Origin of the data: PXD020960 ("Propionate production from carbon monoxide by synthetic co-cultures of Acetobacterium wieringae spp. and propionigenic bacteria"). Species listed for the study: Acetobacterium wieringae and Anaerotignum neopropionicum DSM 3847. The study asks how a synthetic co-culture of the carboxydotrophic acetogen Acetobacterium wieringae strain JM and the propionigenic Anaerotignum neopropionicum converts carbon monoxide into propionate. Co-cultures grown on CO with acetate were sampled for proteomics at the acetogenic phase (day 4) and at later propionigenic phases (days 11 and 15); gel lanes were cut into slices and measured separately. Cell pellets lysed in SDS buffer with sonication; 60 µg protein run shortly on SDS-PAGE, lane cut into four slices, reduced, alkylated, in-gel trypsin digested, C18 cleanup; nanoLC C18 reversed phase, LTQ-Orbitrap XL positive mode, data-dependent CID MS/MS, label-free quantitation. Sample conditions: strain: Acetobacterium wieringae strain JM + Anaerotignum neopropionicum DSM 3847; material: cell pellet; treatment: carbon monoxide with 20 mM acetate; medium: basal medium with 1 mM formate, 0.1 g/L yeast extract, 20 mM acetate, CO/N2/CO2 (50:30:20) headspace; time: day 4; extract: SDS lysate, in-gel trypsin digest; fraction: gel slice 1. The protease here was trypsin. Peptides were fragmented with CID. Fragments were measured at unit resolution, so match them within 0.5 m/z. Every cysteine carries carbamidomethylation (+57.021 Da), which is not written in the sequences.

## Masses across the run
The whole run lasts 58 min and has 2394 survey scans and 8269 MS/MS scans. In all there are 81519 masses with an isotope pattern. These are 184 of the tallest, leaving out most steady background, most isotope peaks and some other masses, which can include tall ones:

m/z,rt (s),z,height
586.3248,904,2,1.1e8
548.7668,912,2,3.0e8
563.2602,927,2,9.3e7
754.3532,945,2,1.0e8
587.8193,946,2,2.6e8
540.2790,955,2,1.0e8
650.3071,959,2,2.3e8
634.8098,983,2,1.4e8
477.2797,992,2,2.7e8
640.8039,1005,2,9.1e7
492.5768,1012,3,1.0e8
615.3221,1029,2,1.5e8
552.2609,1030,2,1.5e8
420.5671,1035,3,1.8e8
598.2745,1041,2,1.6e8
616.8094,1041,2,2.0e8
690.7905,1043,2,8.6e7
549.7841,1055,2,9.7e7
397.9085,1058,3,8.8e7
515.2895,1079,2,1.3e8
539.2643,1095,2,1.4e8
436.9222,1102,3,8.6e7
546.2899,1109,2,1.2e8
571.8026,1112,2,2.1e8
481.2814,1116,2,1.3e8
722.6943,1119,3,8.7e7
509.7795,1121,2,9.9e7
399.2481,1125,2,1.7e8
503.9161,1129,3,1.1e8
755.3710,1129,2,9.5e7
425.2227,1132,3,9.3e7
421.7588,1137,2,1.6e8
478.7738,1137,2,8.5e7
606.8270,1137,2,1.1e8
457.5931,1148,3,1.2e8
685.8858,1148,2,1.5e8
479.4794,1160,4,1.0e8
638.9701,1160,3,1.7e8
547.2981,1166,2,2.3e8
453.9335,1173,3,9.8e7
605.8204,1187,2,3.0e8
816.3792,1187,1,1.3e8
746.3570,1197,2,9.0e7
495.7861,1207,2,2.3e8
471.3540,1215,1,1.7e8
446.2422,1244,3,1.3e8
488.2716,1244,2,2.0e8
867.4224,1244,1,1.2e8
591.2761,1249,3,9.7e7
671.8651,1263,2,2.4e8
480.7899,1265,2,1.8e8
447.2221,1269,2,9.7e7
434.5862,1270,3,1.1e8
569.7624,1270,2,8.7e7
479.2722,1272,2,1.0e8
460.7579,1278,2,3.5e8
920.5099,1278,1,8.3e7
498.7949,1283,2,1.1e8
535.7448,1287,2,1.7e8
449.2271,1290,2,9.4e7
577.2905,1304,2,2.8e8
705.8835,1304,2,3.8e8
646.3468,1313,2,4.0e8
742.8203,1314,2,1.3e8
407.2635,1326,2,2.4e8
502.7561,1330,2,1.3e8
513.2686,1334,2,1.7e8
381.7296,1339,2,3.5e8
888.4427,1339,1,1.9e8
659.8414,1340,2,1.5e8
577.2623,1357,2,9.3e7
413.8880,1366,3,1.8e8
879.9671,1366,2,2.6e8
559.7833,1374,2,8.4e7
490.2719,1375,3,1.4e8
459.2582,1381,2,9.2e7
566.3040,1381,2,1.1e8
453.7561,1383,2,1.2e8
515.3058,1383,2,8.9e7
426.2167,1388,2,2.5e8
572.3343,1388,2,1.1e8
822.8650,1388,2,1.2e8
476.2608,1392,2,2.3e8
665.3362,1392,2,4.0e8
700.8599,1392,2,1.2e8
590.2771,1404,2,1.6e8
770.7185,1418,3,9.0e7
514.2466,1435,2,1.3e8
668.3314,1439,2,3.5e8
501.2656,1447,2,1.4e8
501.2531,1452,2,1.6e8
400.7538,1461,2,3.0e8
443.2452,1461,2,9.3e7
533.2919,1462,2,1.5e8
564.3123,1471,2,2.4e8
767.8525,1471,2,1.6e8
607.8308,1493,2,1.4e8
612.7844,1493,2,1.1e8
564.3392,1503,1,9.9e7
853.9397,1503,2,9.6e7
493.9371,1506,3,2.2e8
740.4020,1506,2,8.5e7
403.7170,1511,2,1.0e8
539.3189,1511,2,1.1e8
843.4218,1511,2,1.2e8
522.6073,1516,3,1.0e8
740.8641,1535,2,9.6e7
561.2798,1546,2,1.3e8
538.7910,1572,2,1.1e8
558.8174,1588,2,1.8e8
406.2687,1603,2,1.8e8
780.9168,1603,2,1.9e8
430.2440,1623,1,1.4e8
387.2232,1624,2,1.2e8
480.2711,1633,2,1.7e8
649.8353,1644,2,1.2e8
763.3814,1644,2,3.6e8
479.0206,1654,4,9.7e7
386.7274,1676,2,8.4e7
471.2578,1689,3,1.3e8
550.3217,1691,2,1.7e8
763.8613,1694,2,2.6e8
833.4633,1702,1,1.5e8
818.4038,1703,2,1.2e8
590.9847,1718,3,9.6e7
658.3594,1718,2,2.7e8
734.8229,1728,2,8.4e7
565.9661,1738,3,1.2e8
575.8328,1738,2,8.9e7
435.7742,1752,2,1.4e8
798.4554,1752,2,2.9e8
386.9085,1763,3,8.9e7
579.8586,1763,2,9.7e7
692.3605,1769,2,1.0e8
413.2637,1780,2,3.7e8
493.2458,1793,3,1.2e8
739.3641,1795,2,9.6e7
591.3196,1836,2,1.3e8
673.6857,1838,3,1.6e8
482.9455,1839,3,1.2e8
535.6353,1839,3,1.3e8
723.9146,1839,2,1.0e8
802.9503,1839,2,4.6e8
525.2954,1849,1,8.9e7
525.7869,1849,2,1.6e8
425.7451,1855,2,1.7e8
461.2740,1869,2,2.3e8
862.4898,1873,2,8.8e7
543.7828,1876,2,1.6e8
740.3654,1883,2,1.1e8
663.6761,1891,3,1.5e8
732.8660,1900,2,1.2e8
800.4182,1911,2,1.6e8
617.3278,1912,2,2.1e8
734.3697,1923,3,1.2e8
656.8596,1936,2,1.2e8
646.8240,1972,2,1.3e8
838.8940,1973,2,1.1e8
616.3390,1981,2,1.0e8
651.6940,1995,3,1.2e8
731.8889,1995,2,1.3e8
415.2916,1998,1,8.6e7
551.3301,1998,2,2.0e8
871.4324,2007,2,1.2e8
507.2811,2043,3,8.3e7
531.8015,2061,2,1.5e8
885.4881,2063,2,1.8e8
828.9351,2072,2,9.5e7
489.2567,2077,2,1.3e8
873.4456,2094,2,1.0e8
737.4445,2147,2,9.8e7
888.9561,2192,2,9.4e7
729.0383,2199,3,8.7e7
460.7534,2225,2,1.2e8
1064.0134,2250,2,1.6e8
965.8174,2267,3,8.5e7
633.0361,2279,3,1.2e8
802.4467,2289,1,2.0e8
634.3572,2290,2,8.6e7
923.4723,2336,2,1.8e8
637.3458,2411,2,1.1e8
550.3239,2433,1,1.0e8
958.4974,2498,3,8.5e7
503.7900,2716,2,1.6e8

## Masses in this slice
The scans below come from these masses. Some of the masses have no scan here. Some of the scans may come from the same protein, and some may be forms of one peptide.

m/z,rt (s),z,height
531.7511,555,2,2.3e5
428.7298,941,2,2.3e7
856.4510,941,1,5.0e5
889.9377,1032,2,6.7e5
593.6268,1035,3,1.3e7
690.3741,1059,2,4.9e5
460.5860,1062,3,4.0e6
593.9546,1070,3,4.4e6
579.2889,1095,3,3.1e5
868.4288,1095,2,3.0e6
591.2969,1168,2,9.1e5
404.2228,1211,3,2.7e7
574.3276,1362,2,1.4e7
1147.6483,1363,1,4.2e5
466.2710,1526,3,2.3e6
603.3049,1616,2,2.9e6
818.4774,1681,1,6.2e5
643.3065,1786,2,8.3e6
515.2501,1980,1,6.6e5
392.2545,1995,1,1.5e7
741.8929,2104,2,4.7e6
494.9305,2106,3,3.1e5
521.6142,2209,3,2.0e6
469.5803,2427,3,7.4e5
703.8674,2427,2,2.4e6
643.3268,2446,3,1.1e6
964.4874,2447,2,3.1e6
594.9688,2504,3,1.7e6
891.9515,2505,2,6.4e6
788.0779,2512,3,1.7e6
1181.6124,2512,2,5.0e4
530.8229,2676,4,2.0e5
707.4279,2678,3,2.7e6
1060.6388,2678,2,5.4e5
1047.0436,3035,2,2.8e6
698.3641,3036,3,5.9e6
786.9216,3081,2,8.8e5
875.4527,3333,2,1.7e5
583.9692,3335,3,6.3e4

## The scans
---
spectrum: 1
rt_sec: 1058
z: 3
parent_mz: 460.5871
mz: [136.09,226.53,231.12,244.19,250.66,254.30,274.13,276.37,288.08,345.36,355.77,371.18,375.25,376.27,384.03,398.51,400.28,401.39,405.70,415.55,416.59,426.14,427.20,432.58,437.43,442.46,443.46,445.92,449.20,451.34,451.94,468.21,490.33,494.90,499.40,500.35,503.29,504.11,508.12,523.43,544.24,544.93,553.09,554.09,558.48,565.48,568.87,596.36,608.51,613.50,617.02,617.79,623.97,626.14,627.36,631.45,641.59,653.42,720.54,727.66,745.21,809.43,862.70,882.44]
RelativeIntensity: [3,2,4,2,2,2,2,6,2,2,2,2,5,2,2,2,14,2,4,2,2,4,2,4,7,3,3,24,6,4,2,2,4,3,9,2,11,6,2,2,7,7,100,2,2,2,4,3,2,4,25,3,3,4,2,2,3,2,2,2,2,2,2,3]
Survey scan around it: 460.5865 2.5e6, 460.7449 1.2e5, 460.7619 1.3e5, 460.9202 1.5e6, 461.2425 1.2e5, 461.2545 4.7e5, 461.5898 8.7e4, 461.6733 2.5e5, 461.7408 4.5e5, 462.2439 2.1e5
Match: FKVDYNNVRPK (99%)
From: Type I restriction enzyme endonuclease subunit (FXB42_06660, A0A5D0WQR7)
Peak identities:
| m/z | ion |
|---|---|
| 136.09 | imm(Y) |
| 244.19 | y2 |
| 276.37 | b2 |
| 375.25 | b3 |
| 400.28 | y3 |
| 401.39 | y3 isotope |
| 445.92 | y7 2+ |
| 490.33 | b4 |
| 499.40 | y4 |
| 500.35 | y4 isotope |
| 503.29 | y8 2+ |
| 553.09 | y9 2+ |
| 568.87 | b9 2+ |
| 596.36 | y5-NH3 |
| 613.50 | y5 |
| 617.02 | y10 2+ |
| 653.42 | b5 |

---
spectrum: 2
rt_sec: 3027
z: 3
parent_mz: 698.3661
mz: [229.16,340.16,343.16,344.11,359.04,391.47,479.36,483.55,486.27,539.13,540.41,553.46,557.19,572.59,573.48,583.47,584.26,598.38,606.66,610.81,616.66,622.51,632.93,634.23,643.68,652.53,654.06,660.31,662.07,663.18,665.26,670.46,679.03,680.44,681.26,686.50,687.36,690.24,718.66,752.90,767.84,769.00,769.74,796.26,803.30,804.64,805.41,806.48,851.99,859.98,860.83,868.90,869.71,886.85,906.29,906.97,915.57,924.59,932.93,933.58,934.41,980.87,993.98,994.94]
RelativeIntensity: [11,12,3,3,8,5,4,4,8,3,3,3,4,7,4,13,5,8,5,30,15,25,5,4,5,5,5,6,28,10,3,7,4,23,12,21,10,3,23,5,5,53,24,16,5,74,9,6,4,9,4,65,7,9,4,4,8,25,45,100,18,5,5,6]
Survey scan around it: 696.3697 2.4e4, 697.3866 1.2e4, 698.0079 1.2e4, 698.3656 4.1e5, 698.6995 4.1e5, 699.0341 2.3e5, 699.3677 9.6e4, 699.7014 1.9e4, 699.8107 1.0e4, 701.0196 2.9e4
Match: DLEQATIDAITLFGDKNTK (90%)
From: Type I restriction enzyme endonuclease subunit (FXB42_06660, A0A5D0WQR7)
Peak identities:
| m/z | ion |
|---|---|
| 229.16 | b2 |
| 340.16 | b3-H2O |
| 486.27 | b4 |
| 557.19 | b5 |
| 622.51 | y17 3+ |
| 662.07 | y12 2+ |
| 718.66 | y13 2+ |
| 769.00 | y14 2+ |
| 804.64 | y15 2+ |
| 868.90 | y16 2+ |
| 932.93 | y17 2+ |

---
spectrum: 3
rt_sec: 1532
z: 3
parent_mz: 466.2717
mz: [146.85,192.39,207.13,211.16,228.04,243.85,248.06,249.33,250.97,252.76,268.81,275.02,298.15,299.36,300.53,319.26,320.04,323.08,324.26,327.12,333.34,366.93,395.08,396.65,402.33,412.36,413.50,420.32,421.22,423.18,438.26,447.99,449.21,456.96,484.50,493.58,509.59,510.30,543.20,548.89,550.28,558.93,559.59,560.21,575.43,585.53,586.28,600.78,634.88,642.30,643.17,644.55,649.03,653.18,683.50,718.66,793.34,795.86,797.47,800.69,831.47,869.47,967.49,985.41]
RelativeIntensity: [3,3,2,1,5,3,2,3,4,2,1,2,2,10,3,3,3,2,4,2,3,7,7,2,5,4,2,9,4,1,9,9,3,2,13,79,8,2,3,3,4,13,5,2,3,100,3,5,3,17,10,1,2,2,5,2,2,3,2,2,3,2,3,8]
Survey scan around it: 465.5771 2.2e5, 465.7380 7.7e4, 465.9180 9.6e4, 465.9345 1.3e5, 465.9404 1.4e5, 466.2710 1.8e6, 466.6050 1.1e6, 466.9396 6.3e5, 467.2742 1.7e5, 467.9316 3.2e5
Match: INAIPGLSCVKPK (99%)
From: alanine transaminase (alaA, A0A1F2PNF0)
Peak identities:
| m/z | ion |
|---|---|
| 299.36 | b3 |
| 412.36 | b4 |
| 484.50 | y9-H2O 2+ |
| 493.58 | y9 2+ |
| 509.59 | b5 |
| 585.53 | y11 2+ |
| 642.30 | y12 2+ |
| 718.66 | y6 |
| 831.47 | y7 |

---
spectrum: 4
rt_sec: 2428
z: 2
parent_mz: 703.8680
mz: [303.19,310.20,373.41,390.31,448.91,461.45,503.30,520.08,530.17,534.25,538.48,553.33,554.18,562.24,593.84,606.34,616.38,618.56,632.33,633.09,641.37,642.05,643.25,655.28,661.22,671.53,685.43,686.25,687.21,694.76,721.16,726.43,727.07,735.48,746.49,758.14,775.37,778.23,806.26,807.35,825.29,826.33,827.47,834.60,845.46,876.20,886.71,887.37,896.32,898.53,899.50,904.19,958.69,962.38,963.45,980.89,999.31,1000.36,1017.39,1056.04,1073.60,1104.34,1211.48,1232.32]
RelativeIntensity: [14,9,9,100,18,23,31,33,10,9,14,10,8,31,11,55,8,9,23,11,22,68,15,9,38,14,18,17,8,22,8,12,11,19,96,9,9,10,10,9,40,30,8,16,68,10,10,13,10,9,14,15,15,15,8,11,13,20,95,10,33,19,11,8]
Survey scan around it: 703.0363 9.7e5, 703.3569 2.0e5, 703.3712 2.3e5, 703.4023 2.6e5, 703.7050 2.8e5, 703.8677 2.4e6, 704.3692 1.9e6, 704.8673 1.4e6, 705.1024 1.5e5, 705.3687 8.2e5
Match: GYIDIVNELSQR (99%)
From: Type I restriction enzyme endonuclease subunit (FXB42_06660, A0A5D0WQR7)
Peak identities:
| m/z | ion |
|---|---|
| 303.19 | y2 |
| 390.31 | y3 |
| 503.30 | y4 |
| 534.25 | a5 |
| 562.24 | b5 |
| 593.84 | y10 2+ |
| 632.33 | y5 |
| 661.22 | b6 |
| 694.76 | p-H2O 2+ |
| 746.49 | y6 |
| 775.37 | b7 |
| 845.46 | y7 |
| 887.37 | b8-NH3 |
| 958.69 | y8 |
| 1017.39 | b9 |
| 1073.60 | y9 |
| 1232.32 | b11 |

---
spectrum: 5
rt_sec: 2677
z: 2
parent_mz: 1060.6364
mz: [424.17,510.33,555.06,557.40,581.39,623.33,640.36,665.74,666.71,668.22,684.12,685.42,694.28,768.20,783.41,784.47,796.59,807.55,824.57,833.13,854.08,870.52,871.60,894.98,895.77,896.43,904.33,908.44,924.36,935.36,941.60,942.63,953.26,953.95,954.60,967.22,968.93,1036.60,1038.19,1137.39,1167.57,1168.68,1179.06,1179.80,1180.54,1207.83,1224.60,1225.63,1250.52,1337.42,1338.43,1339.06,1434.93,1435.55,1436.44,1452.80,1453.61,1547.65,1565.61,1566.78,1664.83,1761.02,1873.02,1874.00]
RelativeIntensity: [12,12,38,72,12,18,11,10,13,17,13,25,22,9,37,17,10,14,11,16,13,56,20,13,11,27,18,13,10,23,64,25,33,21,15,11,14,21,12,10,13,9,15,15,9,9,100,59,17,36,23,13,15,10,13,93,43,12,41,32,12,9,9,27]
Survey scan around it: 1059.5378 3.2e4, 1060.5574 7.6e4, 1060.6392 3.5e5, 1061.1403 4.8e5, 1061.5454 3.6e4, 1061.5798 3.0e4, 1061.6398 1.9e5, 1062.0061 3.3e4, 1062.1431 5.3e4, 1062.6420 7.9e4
Match: ALEAAVIDLGIIAGQKPVITK (99%)
From: Large ribosomal subunit protein uL5 (rplE, A0A1F2PKA6)
Peak identities:
| m/z | ion |
|---|---|
| 555.06 | b6 |
| 557.40 | y5 |
| 640.36 | a7 |
| 668.22 | b7 |
| 685.42 | y6 |
| 783.41 | b8 |
| 784.47 | b8 isotope |
| 833.13 | y16 2+ |
| 870.52 | y8 |
| 871.60 | y8 isotope |
| 896.43 | b9 |
| 904.33 | y18 2+ |
| 935.36 | b10-H2O |
| 941.60 | y9 |
| 942.63 | y9 isotope |
| 953.26 | b10 |
| 1036.60 | y10-H2O |
| 1167.57 | y11 |
| 1168.68 | y11 isotope |
| 1179.80 | b12 |
| 1224.60 | y12 |
| 1225.63 | y12 isotope |
| 1250.52 | b13 |
| 1337.42 | y13 |
| 1338.43 | y13 isotope |
| 1435.55 | b15 |
| 1452.80 | y14 |
| 1453.61 | y14 isotope |
| 1565.61 | y15 |
| 1566.78 | y15 isotope |
| 1664.83 | y16 |
| 1873.02 | b19 |

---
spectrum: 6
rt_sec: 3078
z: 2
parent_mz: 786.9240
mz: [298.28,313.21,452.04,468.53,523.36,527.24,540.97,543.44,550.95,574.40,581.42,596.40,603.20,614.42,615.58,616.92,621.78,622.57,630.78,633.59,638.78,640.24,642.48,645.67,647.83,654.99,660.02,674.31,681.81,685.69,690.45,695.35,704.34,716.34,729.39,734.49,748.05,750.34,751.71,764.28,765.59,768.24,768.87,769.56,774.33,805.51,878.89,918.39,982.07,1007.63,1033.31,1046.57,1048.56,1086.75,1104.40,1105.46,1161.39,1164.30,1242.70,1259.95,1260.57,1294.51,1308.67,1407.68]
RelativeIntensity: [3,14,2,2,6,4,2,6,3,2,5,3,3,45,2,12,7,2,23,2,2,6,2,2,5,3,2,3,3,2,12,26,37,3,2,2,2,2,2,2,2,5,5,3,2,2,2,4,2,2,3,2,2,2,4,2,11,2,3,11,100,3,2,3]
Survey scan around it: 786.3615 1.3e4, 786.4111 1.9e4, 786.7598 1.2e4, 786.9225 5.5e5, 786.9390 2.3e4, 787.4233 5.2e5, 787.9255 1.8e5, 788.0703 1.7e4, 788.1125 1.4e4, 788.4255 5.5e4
Match: LATQLDYIDKVFF (99%)
From: Type I restriction enzyme endonuclease subunit (FXB42_06660, A0A5D0WQR7)
Peak identities:
| m/z | ion |
|---|---|
| 313.21 | y2 |
| 527.24 | b5 |
| 630.78 | b11 2+ |
| 695.35 | y11 2+ or b12-H2O 2+ |
| 704.34 | b12 2+ |
| 750.34 | y6-H2O |
| 768.24 | y6 |
| 805.51 | b7 |
| 918.39 | b8 |
| 1033.31 | b9 |
| 1046.57 | y8 |
| 1161.39 | b10 |
| 1242.70 | b11-H2O |
| 1260.57 | b11 |
| 1407.68 | b12 |

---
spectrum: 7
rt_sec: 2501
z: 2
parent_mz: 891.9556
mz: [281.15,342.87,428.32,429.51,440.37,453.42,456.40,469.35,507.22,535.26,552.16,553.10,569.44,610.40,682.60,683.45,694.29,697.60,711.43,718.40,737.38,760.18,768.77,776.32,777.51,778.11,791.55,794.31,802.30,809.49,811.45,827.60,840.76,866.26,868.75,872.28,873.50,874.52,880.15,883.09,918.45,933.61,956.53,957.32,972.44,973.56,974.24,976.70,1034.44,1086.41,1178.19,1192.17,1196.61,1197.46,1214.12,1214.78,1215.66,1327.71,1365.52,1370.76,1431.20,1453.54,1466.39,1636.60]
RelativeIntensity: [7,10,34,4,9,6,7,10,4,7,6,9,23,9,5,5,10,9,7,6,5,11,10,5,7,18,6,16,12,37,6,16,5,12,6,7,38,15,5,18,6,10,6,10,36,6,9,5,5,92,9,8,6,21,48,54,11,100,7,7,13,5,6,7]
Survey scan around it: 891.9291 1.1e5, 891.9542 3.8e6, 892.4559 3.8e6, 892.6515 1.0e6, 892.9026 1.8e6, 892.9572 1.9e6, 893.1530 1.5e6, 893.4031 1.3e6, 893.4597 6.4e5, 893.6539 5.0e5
Match: VENILQNYDEFTGLK (99%)
From: Type I restriction enzyme endonuclease subunit (FXB42_06660, A0A5D0WQR7)
Peak identities:
| m/z | ion |
|---|---|
| 428.32 | a4 |
| 456.40 | b4 |
| 552.16 | b5-NH3 |
| 569.44 | b5 |
| 694.29 | y6 |
| 697.60 | b6 |
| 778.11 | y13 2+ |
| 791.55 | y7-H2O |
| 794.31 | b7-NH3 |
| 809.49 | y7 |
| 811.45 | b7 |
| 883.09 | p-H2O 2+ |
| 956.53 | b8-H2O |
| 957.32 | b8-NH3 |
| 972.44 | y8 |
| 973.56 | y8 isotope |
| 1086.41 | y9 |
| 1196.61 | y10-H2O |
| 1197.46 | y10-NH3 |
| 1214.78 | y10 |
| 1215.66 | y10 isotope |
| 1327.71 | y11 |
| 1365.52 | b11 |
| 1636.60 | b14 |

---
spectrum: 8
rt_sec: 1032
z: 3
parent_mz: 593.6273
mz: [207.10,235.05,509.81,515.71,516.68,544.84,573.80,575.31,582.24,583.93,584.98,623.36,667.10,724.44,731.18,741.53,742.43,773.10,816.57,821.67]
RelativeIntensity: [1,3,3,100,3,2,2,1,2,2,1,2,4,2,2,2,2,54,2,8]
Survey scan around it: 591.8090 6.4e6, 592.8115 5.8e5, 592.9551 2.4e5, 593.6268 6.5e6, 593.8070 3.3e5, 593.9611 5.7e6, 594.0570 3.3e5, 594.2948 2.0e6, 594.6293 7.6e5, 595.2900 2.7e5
Match: FSPDSVNGSENTAGLKR (99%)
From: Type I restriction enzyme endonuclease subunit (FXB42_06660, A0A5D0WQR7)
Peak identities:
| m/z | ion |
|---|---|
| 235.05 | b2 |
| 515.71 | y15 3+ |
| 573.80 | y11 2+ |
| 667.10 | y13 2+ |
| 724.44 | y14 2+ |
| 741.53 | y7-H2O |
| 773.10 | y15 2+ |

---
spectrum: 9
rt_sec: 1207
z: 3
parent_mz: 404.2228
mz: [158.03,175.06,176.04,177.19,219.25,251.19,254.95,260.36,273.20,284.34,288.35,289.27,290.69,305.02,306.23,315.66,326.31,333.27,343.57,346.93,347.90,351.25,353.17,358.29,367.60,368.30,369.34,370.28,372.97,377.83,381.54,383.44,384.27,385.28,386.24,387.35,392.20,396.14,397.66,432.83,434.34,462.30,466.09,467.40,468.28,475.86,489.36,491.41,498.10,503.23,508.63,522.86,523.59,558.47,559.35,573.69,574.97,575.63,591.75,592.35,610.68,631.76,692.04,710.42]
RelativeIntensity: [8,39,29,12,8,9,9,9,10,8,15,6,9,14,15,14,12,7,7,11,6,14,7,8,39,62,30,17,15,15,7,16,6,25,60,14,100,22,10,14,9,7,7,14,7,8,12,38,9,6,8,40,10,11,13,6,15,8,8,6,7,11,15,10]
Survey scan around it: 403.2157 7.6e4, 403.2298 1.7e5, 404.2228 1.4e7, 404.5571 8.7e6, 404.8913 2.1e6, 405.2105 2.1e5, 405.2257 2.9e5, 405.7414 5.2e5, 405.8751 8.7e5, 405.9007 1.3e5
Match: not identified

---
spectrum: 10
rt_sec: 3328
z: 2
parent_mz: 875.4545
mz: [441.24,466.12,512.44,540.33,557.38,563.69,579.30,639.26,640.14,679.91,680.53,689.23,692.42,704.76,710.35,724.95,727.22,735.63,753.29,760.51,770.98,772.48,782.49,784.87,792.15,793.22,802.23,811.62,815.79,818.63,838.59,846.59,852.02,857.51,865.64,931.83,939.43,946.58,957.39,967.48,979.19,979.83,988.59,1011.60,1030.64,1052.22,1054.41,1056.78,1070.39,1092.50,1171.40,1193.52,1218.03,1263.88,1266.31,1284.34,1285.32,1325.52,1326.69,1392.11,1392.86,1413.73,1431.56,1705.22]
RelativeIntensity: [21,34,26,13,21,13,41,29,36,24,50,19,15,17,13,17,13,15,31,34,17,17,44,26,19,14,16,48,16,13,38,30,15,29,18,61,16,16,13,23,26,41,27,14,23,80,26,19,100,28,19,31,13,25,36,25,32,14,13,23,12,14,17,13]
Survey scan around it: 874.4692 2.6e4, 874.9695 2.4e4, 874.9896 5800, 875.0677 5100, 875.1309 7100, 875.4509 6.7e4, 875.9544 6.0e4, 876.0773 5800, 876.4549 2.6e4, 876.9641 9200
Match: DLEQATIDAITLFGDK (99%)
From: Type I restriction enzyme endonuclease subunit (FXB42_06660, A0A5D0WQR7)
Peak identities:
| m/z | ion |
|---|---|
| 466.12 | y4 |
| 540.33 | b5-NH3 |
| 557.38 | b5 |
| 579.30 | y5 |
| 640.14 | b6-H2O |
| 680.53 | y6 |
| 753.29 | b7-H2O |
| 939.43 | b9-H2O |
| 957.39 | b9 |
| 979.19 | y9 |
| 1070.39 | b10 |
| 1092.50 | y10 |
| 1171.40 | b11 |
| 1193.52 | y11 |
| 1413.73 | b13-H2O |
| 1431.56 | b13 |

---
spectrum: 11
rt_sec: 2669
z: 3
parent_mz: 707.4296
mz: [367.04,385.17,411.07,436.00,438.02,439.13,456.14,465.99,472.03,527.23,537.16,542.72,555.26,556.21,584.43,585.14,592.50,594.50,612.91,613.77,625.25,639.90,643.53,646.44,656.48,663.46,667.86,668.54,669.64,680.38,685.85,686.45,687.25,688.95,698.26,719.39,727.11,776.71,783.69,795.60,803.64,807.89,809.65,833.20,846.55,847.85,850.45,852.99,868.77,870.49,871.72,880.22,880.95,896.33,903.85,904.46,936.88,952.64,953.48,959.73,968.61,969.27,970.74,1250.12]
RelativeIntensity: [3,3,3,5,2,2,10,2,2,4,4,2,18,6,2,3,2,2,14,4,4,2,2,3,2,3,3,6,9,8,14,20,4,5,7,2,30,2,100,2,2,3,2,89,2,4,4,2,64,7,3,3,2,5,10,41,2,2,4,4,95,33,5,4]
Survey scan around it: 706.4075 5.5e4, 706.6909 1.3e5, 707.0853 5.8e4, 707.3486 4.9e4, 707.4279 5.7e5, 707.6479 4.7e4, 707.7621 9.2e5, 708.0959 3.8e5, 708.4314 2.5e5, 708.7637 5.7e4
Same neutral mass as scan 5, in a different charge state and at about the same time. Shared peaks include scan 5's b6, b9, b10, y8, y16 2+ and y18 2+.
Match: ALEAAVIDLGIIAGQKPVITK (99%)
From: Large ribosomal subunit protein uL5 (rplE, A0A1F2PKA6)
Peak identities:
| m/z | ion |
|---|---|
| 385.17 | b4 |
| 456.14 | b5 |
| 555.26 | b6 |
| 556.21 | b6 isotope |
| 584.43 | y11 2+ |
| 612.91 | y12 2+ |
| 669.64 | y13 2+ |
| 727.11 | y14 2+ |
| 783.69 | y15 2+ |
| 833.20 | y16 2+ |
| 868.77 | y17 2+ |
| 870.49 | y8 |
| 896.33 | b9 |
| 904.46 | y18 2+ |
| 953.48 | b10 |
| 968.61 | y19 2+ |

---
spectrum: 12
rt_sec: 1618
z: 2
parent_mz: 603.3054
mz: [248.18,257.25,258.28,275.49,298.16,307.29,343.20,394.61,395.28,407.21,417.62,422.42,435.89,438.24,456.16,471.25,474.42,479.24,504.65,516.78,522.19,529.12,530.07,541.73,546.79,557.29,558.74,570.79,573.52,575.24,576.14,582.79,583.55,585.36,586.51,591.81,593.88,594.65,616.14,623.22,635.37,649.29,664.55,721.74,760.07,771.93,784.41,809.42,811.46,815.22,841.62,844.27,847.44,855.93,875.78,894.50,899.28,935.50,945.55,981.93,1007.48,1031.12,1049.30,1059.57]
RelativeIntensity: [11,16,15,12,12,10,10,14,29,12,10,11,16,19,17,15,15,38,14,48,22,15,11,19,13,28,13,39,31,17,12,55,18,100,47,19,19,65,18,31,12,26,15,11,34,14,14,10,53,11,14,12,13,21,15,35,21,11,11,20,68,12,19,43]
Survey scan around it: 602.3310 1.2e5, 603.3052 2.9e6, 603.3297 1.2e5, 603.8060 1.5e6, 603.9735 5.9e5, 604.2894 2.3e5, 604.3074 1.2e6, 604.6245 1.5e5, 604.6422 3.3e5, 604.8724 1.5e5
Match: VVINMGLGDCK (99%)
From: Large ribosomal subunit protein uL5 (rplE, A0A1F2PKA6)
Peak identities:
| m/z | ion |
|---|---|
| 307.29 | y2 |
| 479.24 | y4 |
| 557.29 | b5 |
| 575.24 | y5-NH3 |
| 594.65 | p-H2O 2+ |
| 649.29 | y6 |
| 784.41 | b8 |
| 894.50 | y8 |
| 899.28 | b9 |
| 1007.48 | y9 |
| 1059.57 | b10 |

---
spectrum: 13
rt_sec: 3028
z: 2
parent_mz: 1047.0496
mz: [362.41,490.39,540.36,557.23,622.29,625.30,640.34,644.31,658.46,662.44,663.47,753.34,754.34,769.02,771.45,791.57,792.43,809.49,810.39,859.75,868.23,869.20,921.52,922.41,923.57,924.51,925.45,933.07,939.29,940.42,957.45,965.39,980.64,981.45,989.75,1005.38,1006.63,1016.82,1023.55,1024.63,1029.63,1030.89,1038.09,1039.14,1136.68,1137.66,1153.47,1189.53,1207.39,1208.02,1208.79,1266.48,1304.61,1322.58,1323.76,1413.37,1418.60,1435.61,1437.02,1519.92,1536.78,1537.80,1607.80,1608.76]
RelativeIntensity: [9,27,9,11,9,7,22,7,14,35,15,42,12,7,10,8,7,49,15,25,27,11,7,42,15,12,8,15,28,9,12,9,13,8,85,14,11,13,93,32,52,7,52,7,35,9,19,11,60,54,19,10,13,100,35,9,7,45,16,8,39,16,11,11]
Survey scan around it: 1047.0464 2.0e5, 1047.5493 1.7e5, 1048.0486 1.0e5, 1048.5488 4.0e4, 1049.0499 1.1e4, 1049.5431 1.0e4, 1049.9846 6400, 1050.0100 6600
Same neutral mass as scan 2, at another charge and at about the same time. The peaks in common include that scan's b5, y14 2+ and y17 2+.
Match: DLEQATIDAITLFGDKNTK (99%)
From: Type I restriction enzyme endonuclease subunit (FXB42_06660, A0A5D0WQR7)
Peak identities:
| m/z | ion |
|---|---|
| 362.41 | y3 |
| 490.39 | y4 |
| 540.36 | b5-NH3 |
| 557.23 | b5 |
| 640.34 | b6-H2O |
| 644.31 | y6-H2O |
| 658.46 | b6 |
| 662.44 | y6 |
| 663.47 | y6 isotope |
| 753.34 | b7-H2O |
| 769.02 | y14 2+ |
| 771.45 | b7 |
| 809.49 | y7 |
| 810.39 | y7 isotope |
| 868.23 | b8-H2O or y16 2+ |
| 922.41 | y8 |
| 923.57 | y8 isotope |
| 933.07 | y17 2+ |
| 957.45 | b9 |
| 980.64 | y18-H2O 2+ |
| 989.75 | y18 2+ |
| 1023.55 | y9 |
| 1024.63 | y9 isotope |
| 1038.09 | p-H2O 2+ |
| 1136.68 | y10 |
| 1137.66 | y10 isotope |
| 1153.47 | b11-H2O |
| 1207.39 | y11 |
| 1304.61 | y12-H2O |
| 1322.58 | y12 |
| 1323.76 | y12 isotope |
| 1418.60 | y13-NH3 |
| 1435.61 | y13 |
| 1519.92 | y14-NH3 |
| 1536.78 | y14 |
| 1537.80 | y14 isotope |
| 1607.80 | y15 |
| 1608.76 | y15 isotope |

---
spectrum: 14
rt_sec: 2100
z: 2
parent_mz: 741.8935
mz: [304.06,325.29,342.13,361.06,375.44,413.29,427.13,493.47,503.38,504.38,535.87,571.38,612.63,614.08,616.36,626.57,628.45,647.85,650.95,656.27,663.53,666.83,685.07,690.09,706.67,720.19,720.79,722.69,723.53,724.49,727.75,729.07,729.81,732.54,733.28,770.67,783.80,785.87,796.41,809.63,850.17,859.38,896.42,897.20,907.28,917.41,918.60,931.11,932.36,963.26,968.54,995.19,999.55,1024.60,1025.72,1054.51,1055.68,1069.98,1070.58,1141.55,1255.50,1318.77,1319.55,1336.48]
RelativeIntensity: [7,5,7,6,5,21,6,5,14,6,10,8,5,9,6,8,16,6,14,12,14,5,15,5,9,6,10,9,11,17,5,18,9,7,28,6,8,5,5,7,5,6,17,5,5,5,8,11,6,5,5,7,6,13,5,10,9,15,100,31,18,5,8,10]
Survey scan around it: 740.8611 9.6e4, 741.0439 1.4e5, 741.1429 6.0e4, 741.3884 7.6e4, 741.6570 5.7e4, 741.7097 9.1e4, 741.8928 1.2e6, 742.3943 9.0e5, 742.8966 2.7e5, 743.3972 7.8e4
Match: NLNAPDEIIQDIK (99%)
From: alanine transaminase (alaA, A0A1F2PNF0)
Peak identities:
| m/z | ion |
|---|---|
| 325.29 | b3-NH3 |
| 342.13 | b3 |
| 413.29 | b4 |
| 503.38 | y4 |
| 535.87 | y9 2+ |
| 571.38 | y10 2+ |
| 616.36 | y5 |
| 628.45 | y11 2+ |
| 685.07 | y12 2+ |
| 1070.58 | y9 |
| 1141.55 | y10 |
| 1255.50 | y11 |
| 1318.77 | b12-H2O |
| 1319.55 | b12-NH3 |
| 1336.48 | b12 |

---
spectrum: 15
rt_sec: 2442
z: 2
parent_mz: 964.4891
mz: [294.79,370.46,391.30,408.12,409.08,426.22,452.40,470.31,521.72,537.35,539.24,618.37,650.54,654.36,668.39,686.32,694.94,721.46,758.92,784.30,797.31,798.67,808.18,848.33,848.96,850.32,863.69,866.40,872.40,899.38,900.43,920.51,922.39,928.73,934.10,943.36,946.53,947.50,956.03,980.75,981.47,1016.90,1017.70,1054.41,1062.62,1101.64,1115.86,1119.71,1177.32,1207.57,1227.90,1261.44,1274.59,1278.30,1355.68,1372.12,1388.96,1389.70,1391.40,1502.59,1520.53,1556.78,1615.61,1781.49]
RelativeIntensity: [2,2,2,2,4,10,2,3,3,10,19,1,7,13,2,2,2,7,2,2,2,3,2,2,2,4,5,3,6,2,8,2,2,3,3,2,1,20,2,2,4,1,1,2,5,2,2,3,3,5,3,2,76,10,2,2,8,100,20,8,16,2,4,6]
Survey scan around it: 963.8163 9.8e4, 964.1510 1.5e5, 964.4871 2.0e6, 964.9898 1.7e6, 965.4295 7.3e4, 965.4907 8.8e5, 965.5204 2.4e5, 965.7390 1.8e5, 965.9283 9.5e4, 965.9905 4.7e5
Match: ALQLIDPDDPEALENFK (99%)
From: Type I restriction enzyme endonuclease subunit (FXB42_06660, A0A5D0WQR7)
Peak identities:
| m/z | ion |
|---|---|
| 409.08 | b4-NH3 |
| 426.22 | b4 |
| 537.35 | y4 |
| 539.24 | b5 |
| 650.54 | y5 |
| 654.36 | b6 |
| 721.46 | y6 |
| 850.32 | y7 |
| 866.40 | b8 |
| 872.40 | y15 2+ |
| 947.50 | y8 |
| 981.47 | b9 |
| 1062.62 | y9 |
| 1177.32 | y10 |
| 1207.57 | b11 |
| 1274.59 | y11 |
| 1278.30 | b12 |
| 1389.70 | y12 |
| 1391.40 | b13 |
| 1502.59 | y13 |
| 1520.53 | b14 |
| 1615.61 | y14 |

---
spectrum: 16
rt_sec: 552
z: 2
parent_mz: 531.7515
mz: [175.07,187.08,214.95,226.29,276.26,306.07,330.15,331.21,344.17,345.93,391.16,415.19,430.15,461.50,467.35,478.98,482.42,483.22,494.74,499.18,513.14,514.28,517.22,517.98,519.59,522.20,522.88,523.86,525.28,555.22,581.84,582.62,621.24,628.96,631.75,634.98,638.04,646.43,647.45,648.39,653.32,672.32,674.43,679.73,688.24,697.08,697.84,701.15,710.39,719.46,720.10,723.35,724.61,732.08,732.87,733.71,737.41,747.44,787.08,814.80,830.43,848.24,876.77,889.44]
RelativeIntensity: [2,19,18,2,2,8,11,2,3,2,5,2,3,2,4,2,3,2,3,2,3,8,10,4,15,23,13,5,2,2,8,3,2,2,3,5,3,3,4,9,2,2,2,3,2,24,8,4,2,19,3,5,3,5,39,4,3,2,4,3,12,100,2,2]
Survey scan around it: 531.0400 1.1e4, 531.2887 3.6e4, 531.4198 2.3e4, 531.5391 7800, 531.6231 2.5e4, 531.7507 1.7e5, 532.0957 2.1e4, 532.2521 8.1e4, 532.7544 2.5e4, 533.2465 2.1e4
Match: TIEAEQDEK (99%)
From: Type I restriction enzyme endonuclease subunit (FXB42_06660, A0A5D0WQR7)
Peak identities:
| m/z | ion |
|---|---|
| 187.08 | a2 |
| 214.95 | b2 |
| 276.26 | y2 |
| 344.17 | b3 |
| 391.16 | y3 |
| 522.88 | p-H2O 2+ |
| 648.39 | y5 |
| 672.32 | b6 |
| 719.46 | y6 |
| 830.43 | y7-H2O |
| 848.24 | y7 |

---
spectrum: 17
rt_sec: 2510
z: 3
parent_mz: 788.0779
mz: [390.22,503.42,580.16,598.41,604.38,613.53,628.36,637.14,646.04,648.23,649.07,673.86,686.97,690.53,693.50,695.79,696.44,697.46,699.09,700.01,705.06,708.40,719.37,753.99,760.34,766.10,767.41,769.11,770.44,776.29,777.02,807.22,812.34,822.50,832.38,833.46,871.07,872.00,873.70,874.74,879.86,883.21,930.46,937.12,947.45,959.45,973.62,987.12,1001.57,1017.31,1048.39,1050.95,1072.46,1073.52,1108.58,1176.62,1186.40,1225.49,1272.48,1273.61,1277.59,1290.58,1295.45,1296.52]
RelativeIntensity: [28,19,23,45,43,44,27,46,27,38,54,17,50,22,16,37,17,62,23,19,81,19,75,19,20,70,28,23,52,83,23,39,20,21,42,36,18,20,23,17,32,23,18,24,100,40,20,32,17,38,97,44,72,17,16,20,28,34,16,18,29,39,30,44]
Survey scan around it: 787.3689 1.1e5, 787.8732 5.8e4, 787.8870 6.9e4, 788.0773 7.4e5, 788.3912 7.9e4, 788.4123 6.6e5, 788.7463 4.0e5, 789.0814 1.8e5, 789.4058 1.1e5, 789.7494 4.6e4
Match: AKEGLVVDFINQTDLDTIQDK (99%)
From: Type I restriction enzyme endonuclease subunit (FXB42_06660, A0A5D0WQR7)
Peak identities:
| m/z | ion |
|---|---|
| 390.22 | y3 |
| 503.42 | y4 |
| 598.41 | b6 |
| 604.38 | y5 |
| 646.04 | y11 2+ |
| 693.50 | y12-H2O 2+ |
| 697.46 | b7 |
| 708.40 | b13 2+ |
| 719.37 | y6 |
| 766.10 | b14 2+ |
| 776.29 | y13 2+ |
| 812.34 | b8 |
| 822.50 | b15 2+ |
| 832.38 | y7 |
| 871.07 | b16-H2O 2+ |
| 879.86 | b16 2+ |
| 883.21 | y15 2+ |
| 930.46 | b17 2+ or y8-NH3 |
| 947.45 | y8 |
| 959.45 | b9 |
| 987.12 | b18 2+ |
| 1017.31 | y18 2+ |
| 1048.39 | y9 |
| 1050.95 | b19 2+ |
| 1072.46 | b10 |
| 1073.52 | b10 isotope |
| 1108.58 | b20 2+ |
| 1176.62 | y10 |
| 1273.61 | y11-NH3 |
| 1290.58 | y11 |

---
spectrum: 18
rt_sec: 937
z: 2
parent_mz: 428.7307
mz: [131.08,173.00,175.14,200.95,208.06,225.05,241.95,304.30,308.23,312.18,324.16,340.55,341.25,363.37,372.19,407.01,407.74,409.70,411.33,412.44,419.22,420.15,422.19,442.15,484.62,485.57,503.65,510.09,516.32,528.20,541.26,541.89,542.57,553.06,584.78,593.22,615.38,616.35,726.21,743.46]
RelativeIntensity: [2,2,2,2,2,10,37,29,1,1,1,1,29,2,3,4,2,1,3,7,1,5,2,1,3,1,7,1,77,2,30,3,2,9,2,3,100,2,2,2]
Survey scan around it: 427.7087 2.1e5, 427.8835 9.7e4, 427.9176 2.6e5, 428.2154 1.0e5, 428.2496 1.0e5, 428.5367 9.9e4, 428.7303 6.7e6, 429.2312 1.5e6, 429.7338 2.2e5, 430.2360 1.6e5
Match: IQVPDER (99%)
From: Type I restriction enzyme endonuclease subunit (FXB42_06660, A0A5D0WQR7)
Peak identities:
| m/z | ion |
|---|---|
| 225.05 | b2-NH3 |
| 304.30 | y2 |
| 341.25 | b3 |
| 363.37 | y6-H2O 2+ |
| 372.19 | y6 2+ |
| 516.32 | y4 |
| 615.38 | y5 |
| 616.35 | y5 isotope |
| 743.46 | y6 |

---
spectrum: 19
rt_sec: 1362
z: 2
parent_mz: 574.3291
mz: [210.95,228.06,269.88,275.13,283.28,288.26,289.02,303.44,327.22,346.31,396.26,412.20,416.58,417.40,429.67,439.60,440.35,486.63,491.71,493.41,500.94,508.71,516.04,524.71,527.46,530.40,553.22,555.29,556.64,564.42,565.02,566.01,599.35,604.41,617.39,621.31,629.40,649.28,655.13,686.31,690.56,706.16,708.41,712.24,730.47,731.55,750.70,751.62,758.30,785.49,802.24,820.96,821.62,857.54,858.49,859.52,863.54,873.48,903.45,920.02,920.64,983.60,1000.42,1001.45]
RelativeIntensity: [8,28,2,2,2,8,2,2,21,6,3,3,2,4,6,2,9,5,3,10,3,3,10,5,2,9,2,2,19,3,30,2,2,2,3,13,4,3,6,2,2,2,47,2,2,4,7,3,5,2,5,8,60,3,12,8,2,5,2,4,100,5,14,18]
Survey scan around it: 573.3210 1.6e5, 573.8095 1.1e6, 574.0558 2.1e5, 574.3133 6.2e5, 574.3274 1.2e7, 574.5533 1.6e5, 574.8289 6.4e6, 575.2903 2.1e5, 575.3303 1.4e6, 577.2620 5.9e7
Match: VQVISQFAQK (99%)
From: Type I restriction enzyme endonuclease subunit (FXB42_06660, A0A5D0WQR7)
Peak identities:
| m/z | ion |
|---|---|
| 228.06 | b2 |
| 275.13 | y2 |
| 327.22 | b3 |
| 346.31 | y3 |
| 412.20 | a4 |
| 440.35 | b4 |
| 493.41 | y4 |
| 516.04 | y9-H2O 2+ |
| 621.31 | y5 |
| 708.41 | y6 |
| 821.62 | y7 |
| 873.48 | b8 |
| 903.45 | y8-NH3 |
| 920.64 | y8 |
| 983.60 | b9-H2O |
| 1001.45 | b9 |

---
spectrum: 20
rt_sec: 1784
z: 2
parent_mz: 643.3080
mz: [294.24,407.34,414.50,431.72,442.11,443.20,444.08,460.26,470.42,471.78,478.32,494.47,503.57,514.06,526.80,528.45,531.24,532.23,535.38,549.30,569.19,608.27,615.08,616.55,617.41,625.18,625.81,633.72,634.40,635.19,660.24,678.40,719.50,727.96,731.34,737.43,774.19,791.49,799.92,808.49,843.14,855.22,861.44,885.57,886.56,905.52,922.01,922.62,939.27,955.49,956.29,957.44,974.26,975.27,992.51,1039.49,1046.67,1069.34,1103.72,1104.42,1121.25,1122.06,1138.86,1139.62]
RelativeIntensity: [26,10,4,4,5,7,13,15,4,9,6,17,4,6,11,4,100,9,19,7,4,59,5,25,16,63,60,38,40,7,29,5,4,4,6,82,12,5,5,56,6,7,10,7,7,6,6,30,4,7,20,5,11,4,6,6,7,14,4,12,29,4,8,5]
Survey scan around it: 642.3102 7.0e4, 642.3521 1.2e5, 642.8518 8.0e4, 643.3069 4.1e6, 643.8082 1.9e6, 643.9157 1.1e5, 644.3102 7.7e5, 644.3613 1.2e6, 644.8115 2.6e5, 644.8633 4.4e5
Match: ESFNAENSLFK (99%)
From: Type I restriction enzyme endonuclease subunit (FXB42_06660, A0A5D0WQR7)
Peak identities:
| m/z | ion |
|---|---|
| 294.24 | y2 |
| 407.34 | y3 |
| 460.26 | b4-H2O |
| 478.32 | b4 |
| 494.47 | y4 |
| 531.24 | b5-H2O |
| 535.38 | y9 2+ |
| 549.30 | b5 |
| 608.27 | y5 |
| 634.40 | p-H2O 2+ |
| 660.24 | b6-H2O |
| 678.40 | b6 |
| 719.50 | y6-H2O |
| 737.43 | y6 |
| 774.19 | b7-H2O |
| 791.49 | y7-NH3 |
| 808.49 | y7 |
| 861.44 | b8-H2O |
| 905.52 | y8-NH3 |
| 922.62 | y8 |
| 992.51 | b9 |

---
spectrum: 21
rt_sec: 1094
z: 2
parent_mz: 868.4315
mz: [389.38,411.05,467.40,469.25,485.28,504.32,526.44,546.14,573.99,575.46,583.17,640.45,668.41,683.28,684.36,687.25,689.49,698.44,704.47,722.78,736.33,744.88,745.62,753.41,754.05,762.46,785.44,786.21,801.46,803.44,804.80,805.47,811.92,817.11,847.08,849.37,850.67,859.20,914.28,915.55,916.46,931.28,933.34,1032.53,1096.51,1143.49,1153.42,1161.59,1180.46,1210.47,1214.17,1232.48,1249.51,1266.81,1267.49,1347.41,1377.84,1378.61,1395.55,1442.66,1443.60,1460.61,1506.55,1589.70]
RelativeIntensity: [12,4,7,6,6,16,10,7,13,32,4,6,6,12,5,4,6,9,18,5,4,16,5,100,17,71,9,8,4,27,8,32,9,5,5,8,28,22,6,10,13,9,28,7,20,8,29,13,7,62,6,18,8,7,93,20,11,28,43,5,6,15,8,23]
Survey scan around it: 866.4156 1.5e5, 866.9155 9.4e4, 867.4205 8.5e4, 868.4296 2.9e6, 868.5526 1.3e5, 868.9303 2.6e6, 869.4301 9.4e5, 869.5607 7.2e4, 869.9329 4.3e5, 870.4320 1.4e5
Match: LVQQGGGYQTEADLEK (99%)
From: Type I restriction enzyme endonuclease subunit (FXB42_06660, A0A5D0WQR7)
Peak identities:
| m/z | ion |
|---|---|
| 389.38 | y3 |
| 467.40 | y8 2+ |
| 469.25 | b4 |
| 504.32 | y4 |
| 526.44 | b5 |
| 575.46 | y5 |
| 583.17 | b6 |
| 640.45 | b7 |
| 687.25 | y6-NH3 |
| 698.44 | y13 2+ |
| 704.47 | y6 |
| 753.41 | y14-H2O 2+ |
| 762.46 | y14 2+ |
| 785.44 | b8-H2O |
| 803.44 | b8 |
| 805.47 | y7 |
| 811.92 | y15 2+ |
| 859.20 | p-H2O 2+ |
| 914.28 | b9-NH3 |
| 916.46 | y8-NH3 |
| 931.28 | b9 |
| 933.34 | y8 |
| 1032.53 | b10 |
| 1096.51 | y9 |
| 1143.49 | b11-H2O |
| 1153.42 | y10 |
| 1161.59 | b11 |
| 1210.47 | y11 |
| 1232.48 | b12 |
| 1249.51 | y12-H2O |
| 1267.49 | y12 |
| 1347.41 | b13 |
| 1378.61 | y13-NH3 |
| 1395.55 | y13 |
| 1442.66 | b14-H2O |
| 1443.60 | b14-NH3 |
| 1460.61 | b14 |
| 1506.55 | y14-NH3 |
| 1589.70 | b15 |

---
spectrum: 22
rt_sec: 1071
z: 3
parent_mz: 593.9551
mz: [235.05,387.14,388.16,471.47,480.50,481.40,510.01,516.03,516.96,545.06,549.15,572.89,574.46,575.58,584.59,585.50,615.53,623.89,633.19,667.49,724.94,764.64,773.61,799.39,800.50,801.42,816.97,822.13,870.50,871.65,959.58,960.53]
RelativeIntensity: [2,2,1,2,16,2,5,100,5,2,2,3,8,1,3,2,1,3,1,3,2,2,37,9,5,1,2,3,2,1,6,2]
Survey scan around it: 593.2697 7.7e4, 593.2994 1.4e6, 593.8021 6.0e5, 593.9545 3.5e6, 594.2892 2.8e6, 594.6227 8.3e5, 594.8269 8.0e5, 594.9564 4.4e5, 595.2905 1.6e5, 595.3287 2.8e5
Match: FSPDSVN[Deamidated]GSENTAGLKR (75%)
From: Type I restriction enzyme endonuclease subunit (FXB42_06660, A0A5D0WQR7), if the peptide is right
Peak identities:
| m/z | ion |
|---|---|
| 516.03 | y15 3+ |
| 574.46 | y11 2+ |
| 623.89 | y12 2+ |
| 667.49 | y13 2+ |
| 724.94 | y14 2+ |
| 773.61 | y15 2+ |

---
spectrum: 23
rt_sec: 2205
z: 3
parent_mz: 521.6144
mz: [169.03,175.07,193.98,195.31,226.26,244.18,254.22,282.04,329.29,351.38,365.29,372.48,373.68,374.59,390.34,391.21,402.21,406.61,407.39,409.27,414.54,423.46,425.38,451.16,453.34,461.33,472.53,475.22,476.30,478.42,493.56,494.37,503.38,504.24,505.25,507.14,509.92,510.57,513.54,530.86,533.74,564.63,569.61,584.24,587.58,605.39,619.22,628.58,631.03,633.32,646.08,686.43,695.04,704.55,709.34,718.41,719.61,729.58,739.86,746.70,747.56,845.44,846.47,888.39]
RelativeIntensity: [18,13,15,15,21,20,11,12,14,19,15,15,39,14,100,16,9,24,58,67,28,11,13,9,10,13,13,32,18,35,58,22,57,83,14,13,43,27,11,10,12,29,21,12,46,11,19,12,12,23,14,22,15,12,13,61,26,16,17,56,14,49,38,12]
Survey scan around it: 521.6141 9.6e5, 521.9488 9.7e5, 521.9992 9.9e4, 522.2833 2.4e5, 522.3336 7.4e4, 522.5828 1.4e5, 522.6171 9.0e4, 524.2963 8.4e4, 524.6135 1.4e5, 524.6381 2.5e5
Against scan 4, the neutral mass is about 156.10 Da heavier. Shared peaks include scan 4's y3, y4, y6 and y7. Moved by the same mass: scan 4's b5 to 718.41 (b6 here).
Match: RGYIDIVNELSQR (99%)
From: Type I restriction enzyme endonuclease subunit (FXB42_06660, A0A5D0WQR7)
Peak identities:
| m/z | ion |
|---|---|
| 175.07 | y1 |
| 373.68 | y6 2+ |
| 390.34 | y3 |
| 391.21 | y3 isotope |
| 409.27 | b7 2+ |
| 423.46 | y7 2+ |
| 503.38 | y4 |
| 530.86 | b9 2+ |
| 587.58 | b10 2+ |
| 605.39 | b5 |
| 631.03 | b11 2+ |
| 695.04 | b12 2+ or y12-H2O 2+ |
| 718.41 | b6 |
| 719.61 | b6 isotope |
| 746.70 | y6 |
| 747.56 | y6 isotope |
| 845.44 | y7 |

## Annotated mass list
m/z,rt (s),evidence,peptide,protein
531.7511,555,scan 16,TIEAEQDEK,Type I restriction enzyme endonuclease subunit (A0A5D0WQR7)
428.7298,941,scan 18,IQVPDER,Type I restriction enzyme endonuclease subunit (A0A5D0WQR7)
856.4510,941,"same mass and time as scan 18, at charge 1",IQVPDER,Type I restriction enzyme endonuclease subunit (A0A5D0WQR7)
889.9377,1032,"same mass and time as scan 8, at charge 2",FSPDSVNGSENTAGLKR,Type I restriction enzyme endonuclease subunit (A0A5D0WQR7)
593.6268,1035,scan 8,FSPDSVNGSENTAGLKR,Type I restriction enzyme endonuclease subunit (A0A5D0WQR7)
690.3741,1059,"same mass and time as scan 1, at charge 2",FKVDYNNVRPK,Type I restriction enzyme endonuclease subunit (A0A5D0WQR7)
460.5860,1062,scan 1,FKVDYNNVRPK,Type I restriction enzyme endonuclease subunit (A0A5D0WQR7)
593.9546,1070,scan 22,FSPDSVN[Deamidated]GSENTAGLKR (uncertain),"Type I restriction enzyme endonuclease subunit (A0A5D0WQR7), if the peptide is right"
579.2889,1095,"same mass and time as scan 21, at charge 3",LVQQGGGYQTEADLEK,Type I restriction enzyme endonuclease subunit (A0A5D0WQR7)
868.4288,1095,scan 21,LVQQGGGYQTEADLEK,Type I restriction enzyme endonuclease subunit (A0A5D0WQR7)
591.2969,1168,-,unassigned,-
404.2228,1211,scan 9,unassigned,-
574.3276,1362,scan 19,VQVISQFAQK,Type I restriction enzyme endonuclease subunit (A0A5D0WQR7)
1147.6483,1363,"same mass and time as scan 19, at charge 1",VQVISQFAQK,Type I restriction enzyme endonuclease subunit (A0A5D0WQR7)
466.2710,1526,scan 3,INAIPGLSCVKPK,alaA
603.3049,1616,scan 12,VVINMGLGDCK,rplE
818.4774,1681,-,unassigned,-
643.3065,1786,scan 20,ESFNAENSLFK,Type I restriction enzyme endonuclease subunit (A0A5D0WQR7)
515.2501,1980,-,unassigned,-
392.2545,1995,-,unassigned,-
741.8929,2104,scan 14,NLNAPDEIIQDIK,alaA
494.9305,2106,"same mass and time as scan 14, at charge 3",NLNAPDEIIQDIK,alaA
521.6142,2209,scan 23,RGYIDIVNELSQR,Type I restriction enzyme endonuclease subunit (A0A5D0WQR7)
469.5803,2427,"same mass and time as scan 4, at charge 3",GYIDIVNELSQR,Type I restriction enzyme endonuclease subunit (A0A5D0WQR7)
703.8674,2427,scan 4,GYIDIVNELSQR,Type I restriction enzyme endonuclease subunit (A0A5D0WQR7)
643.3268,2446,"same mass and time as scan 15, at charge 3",ALQLIDPDDPEALENFK,Type I restriction enzyme endonuclease subunit (A0A5D0WQR7)
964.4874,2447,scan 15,ALQLIDPDDPEALENFK,Type I restriction enzyme endonuclease subunit (A0A5D0WQR7)
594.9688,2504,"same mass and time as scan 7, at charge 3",VENILQNYDEFTGLK,Type I restriction enzyme endonuclease subunit (A0A5D0WQR7)
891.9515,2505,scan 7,VENILQNYDEFTGLK,Type I restriction enzyme endonuclease subunit (A0A5D0WQR7)
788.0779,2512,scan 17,AKEGLVVDFINQTDLDTIQDK,Type I restriction enzyme endonuclease subunit (A0A5D0WQR7)
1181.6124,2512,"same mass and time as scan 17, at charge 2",AKEGLVVDFINQTDLDTIQDK,Type I restriction enzyme endonuclease subunit (A0A5D0WQR7)
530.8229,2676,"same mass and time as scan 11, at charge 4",ALEAAVIDLGIIAGQKPVITK,rplE
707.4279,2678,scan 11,ALEAAVIDLGIIAGQKPVITK,rplE
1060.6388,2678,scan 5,ALEAAVIDLGIIAGQKPVITK,rplE
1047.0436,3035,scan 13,DLEQATIDAITLFGDKNTK,Type I restriction enzyme endonuclease subunit (A0A5D0WQR7)
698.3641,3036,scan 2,DLEQATIDAITLFGDKNTK,Type I restriction enzyme endonuclease subunit (A0A5D0WQR7)
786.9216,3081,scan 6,LATQLDYIDKVFF,Type I restriction enzyme endonuclease subunit (A0A5D0WQR7)
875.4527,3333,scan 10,DLEQATIDAITLFGDK,Type I restriction enzyme endonuclease subunit (A0A5D0WQR7)
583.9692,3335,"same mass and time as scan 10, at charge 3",DLEQATIDAITLFGDK,Type I restriction enzyme endonuclease subunit (A0A5D0WQR7)

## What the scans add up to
- Scans 1, 2, 4, 6, 7, 8, 10, 13, 15, 16, 17, 18, 19, 20, 21 and 23: 15 peptides of Type I restriction enzyme endonuclease subunit (FXB42_06660, A0A5D0WQR7). These scans cover residues 22-37, 134-143, 186-196, 323-335, 353-369, 475-485, 488-496, 701-719, 744-756, 782-813, 829-835 and 920-940 of its 1032 residues. Scan 22 may belong here too.
- Scans 3 and 14: 2 peptides of alanine transaminase (alaA, A0A1F2PNF0). These scans cover residues 47-59 and 317-329 of its 405 residues.
- Scans 5, 11 and 12: 2 peptides of Large ribosomal subunit protein uL5 (rplE, A0A1F2PKA6). These scans cover residues 34-44 and 49-69 of its 180 residues.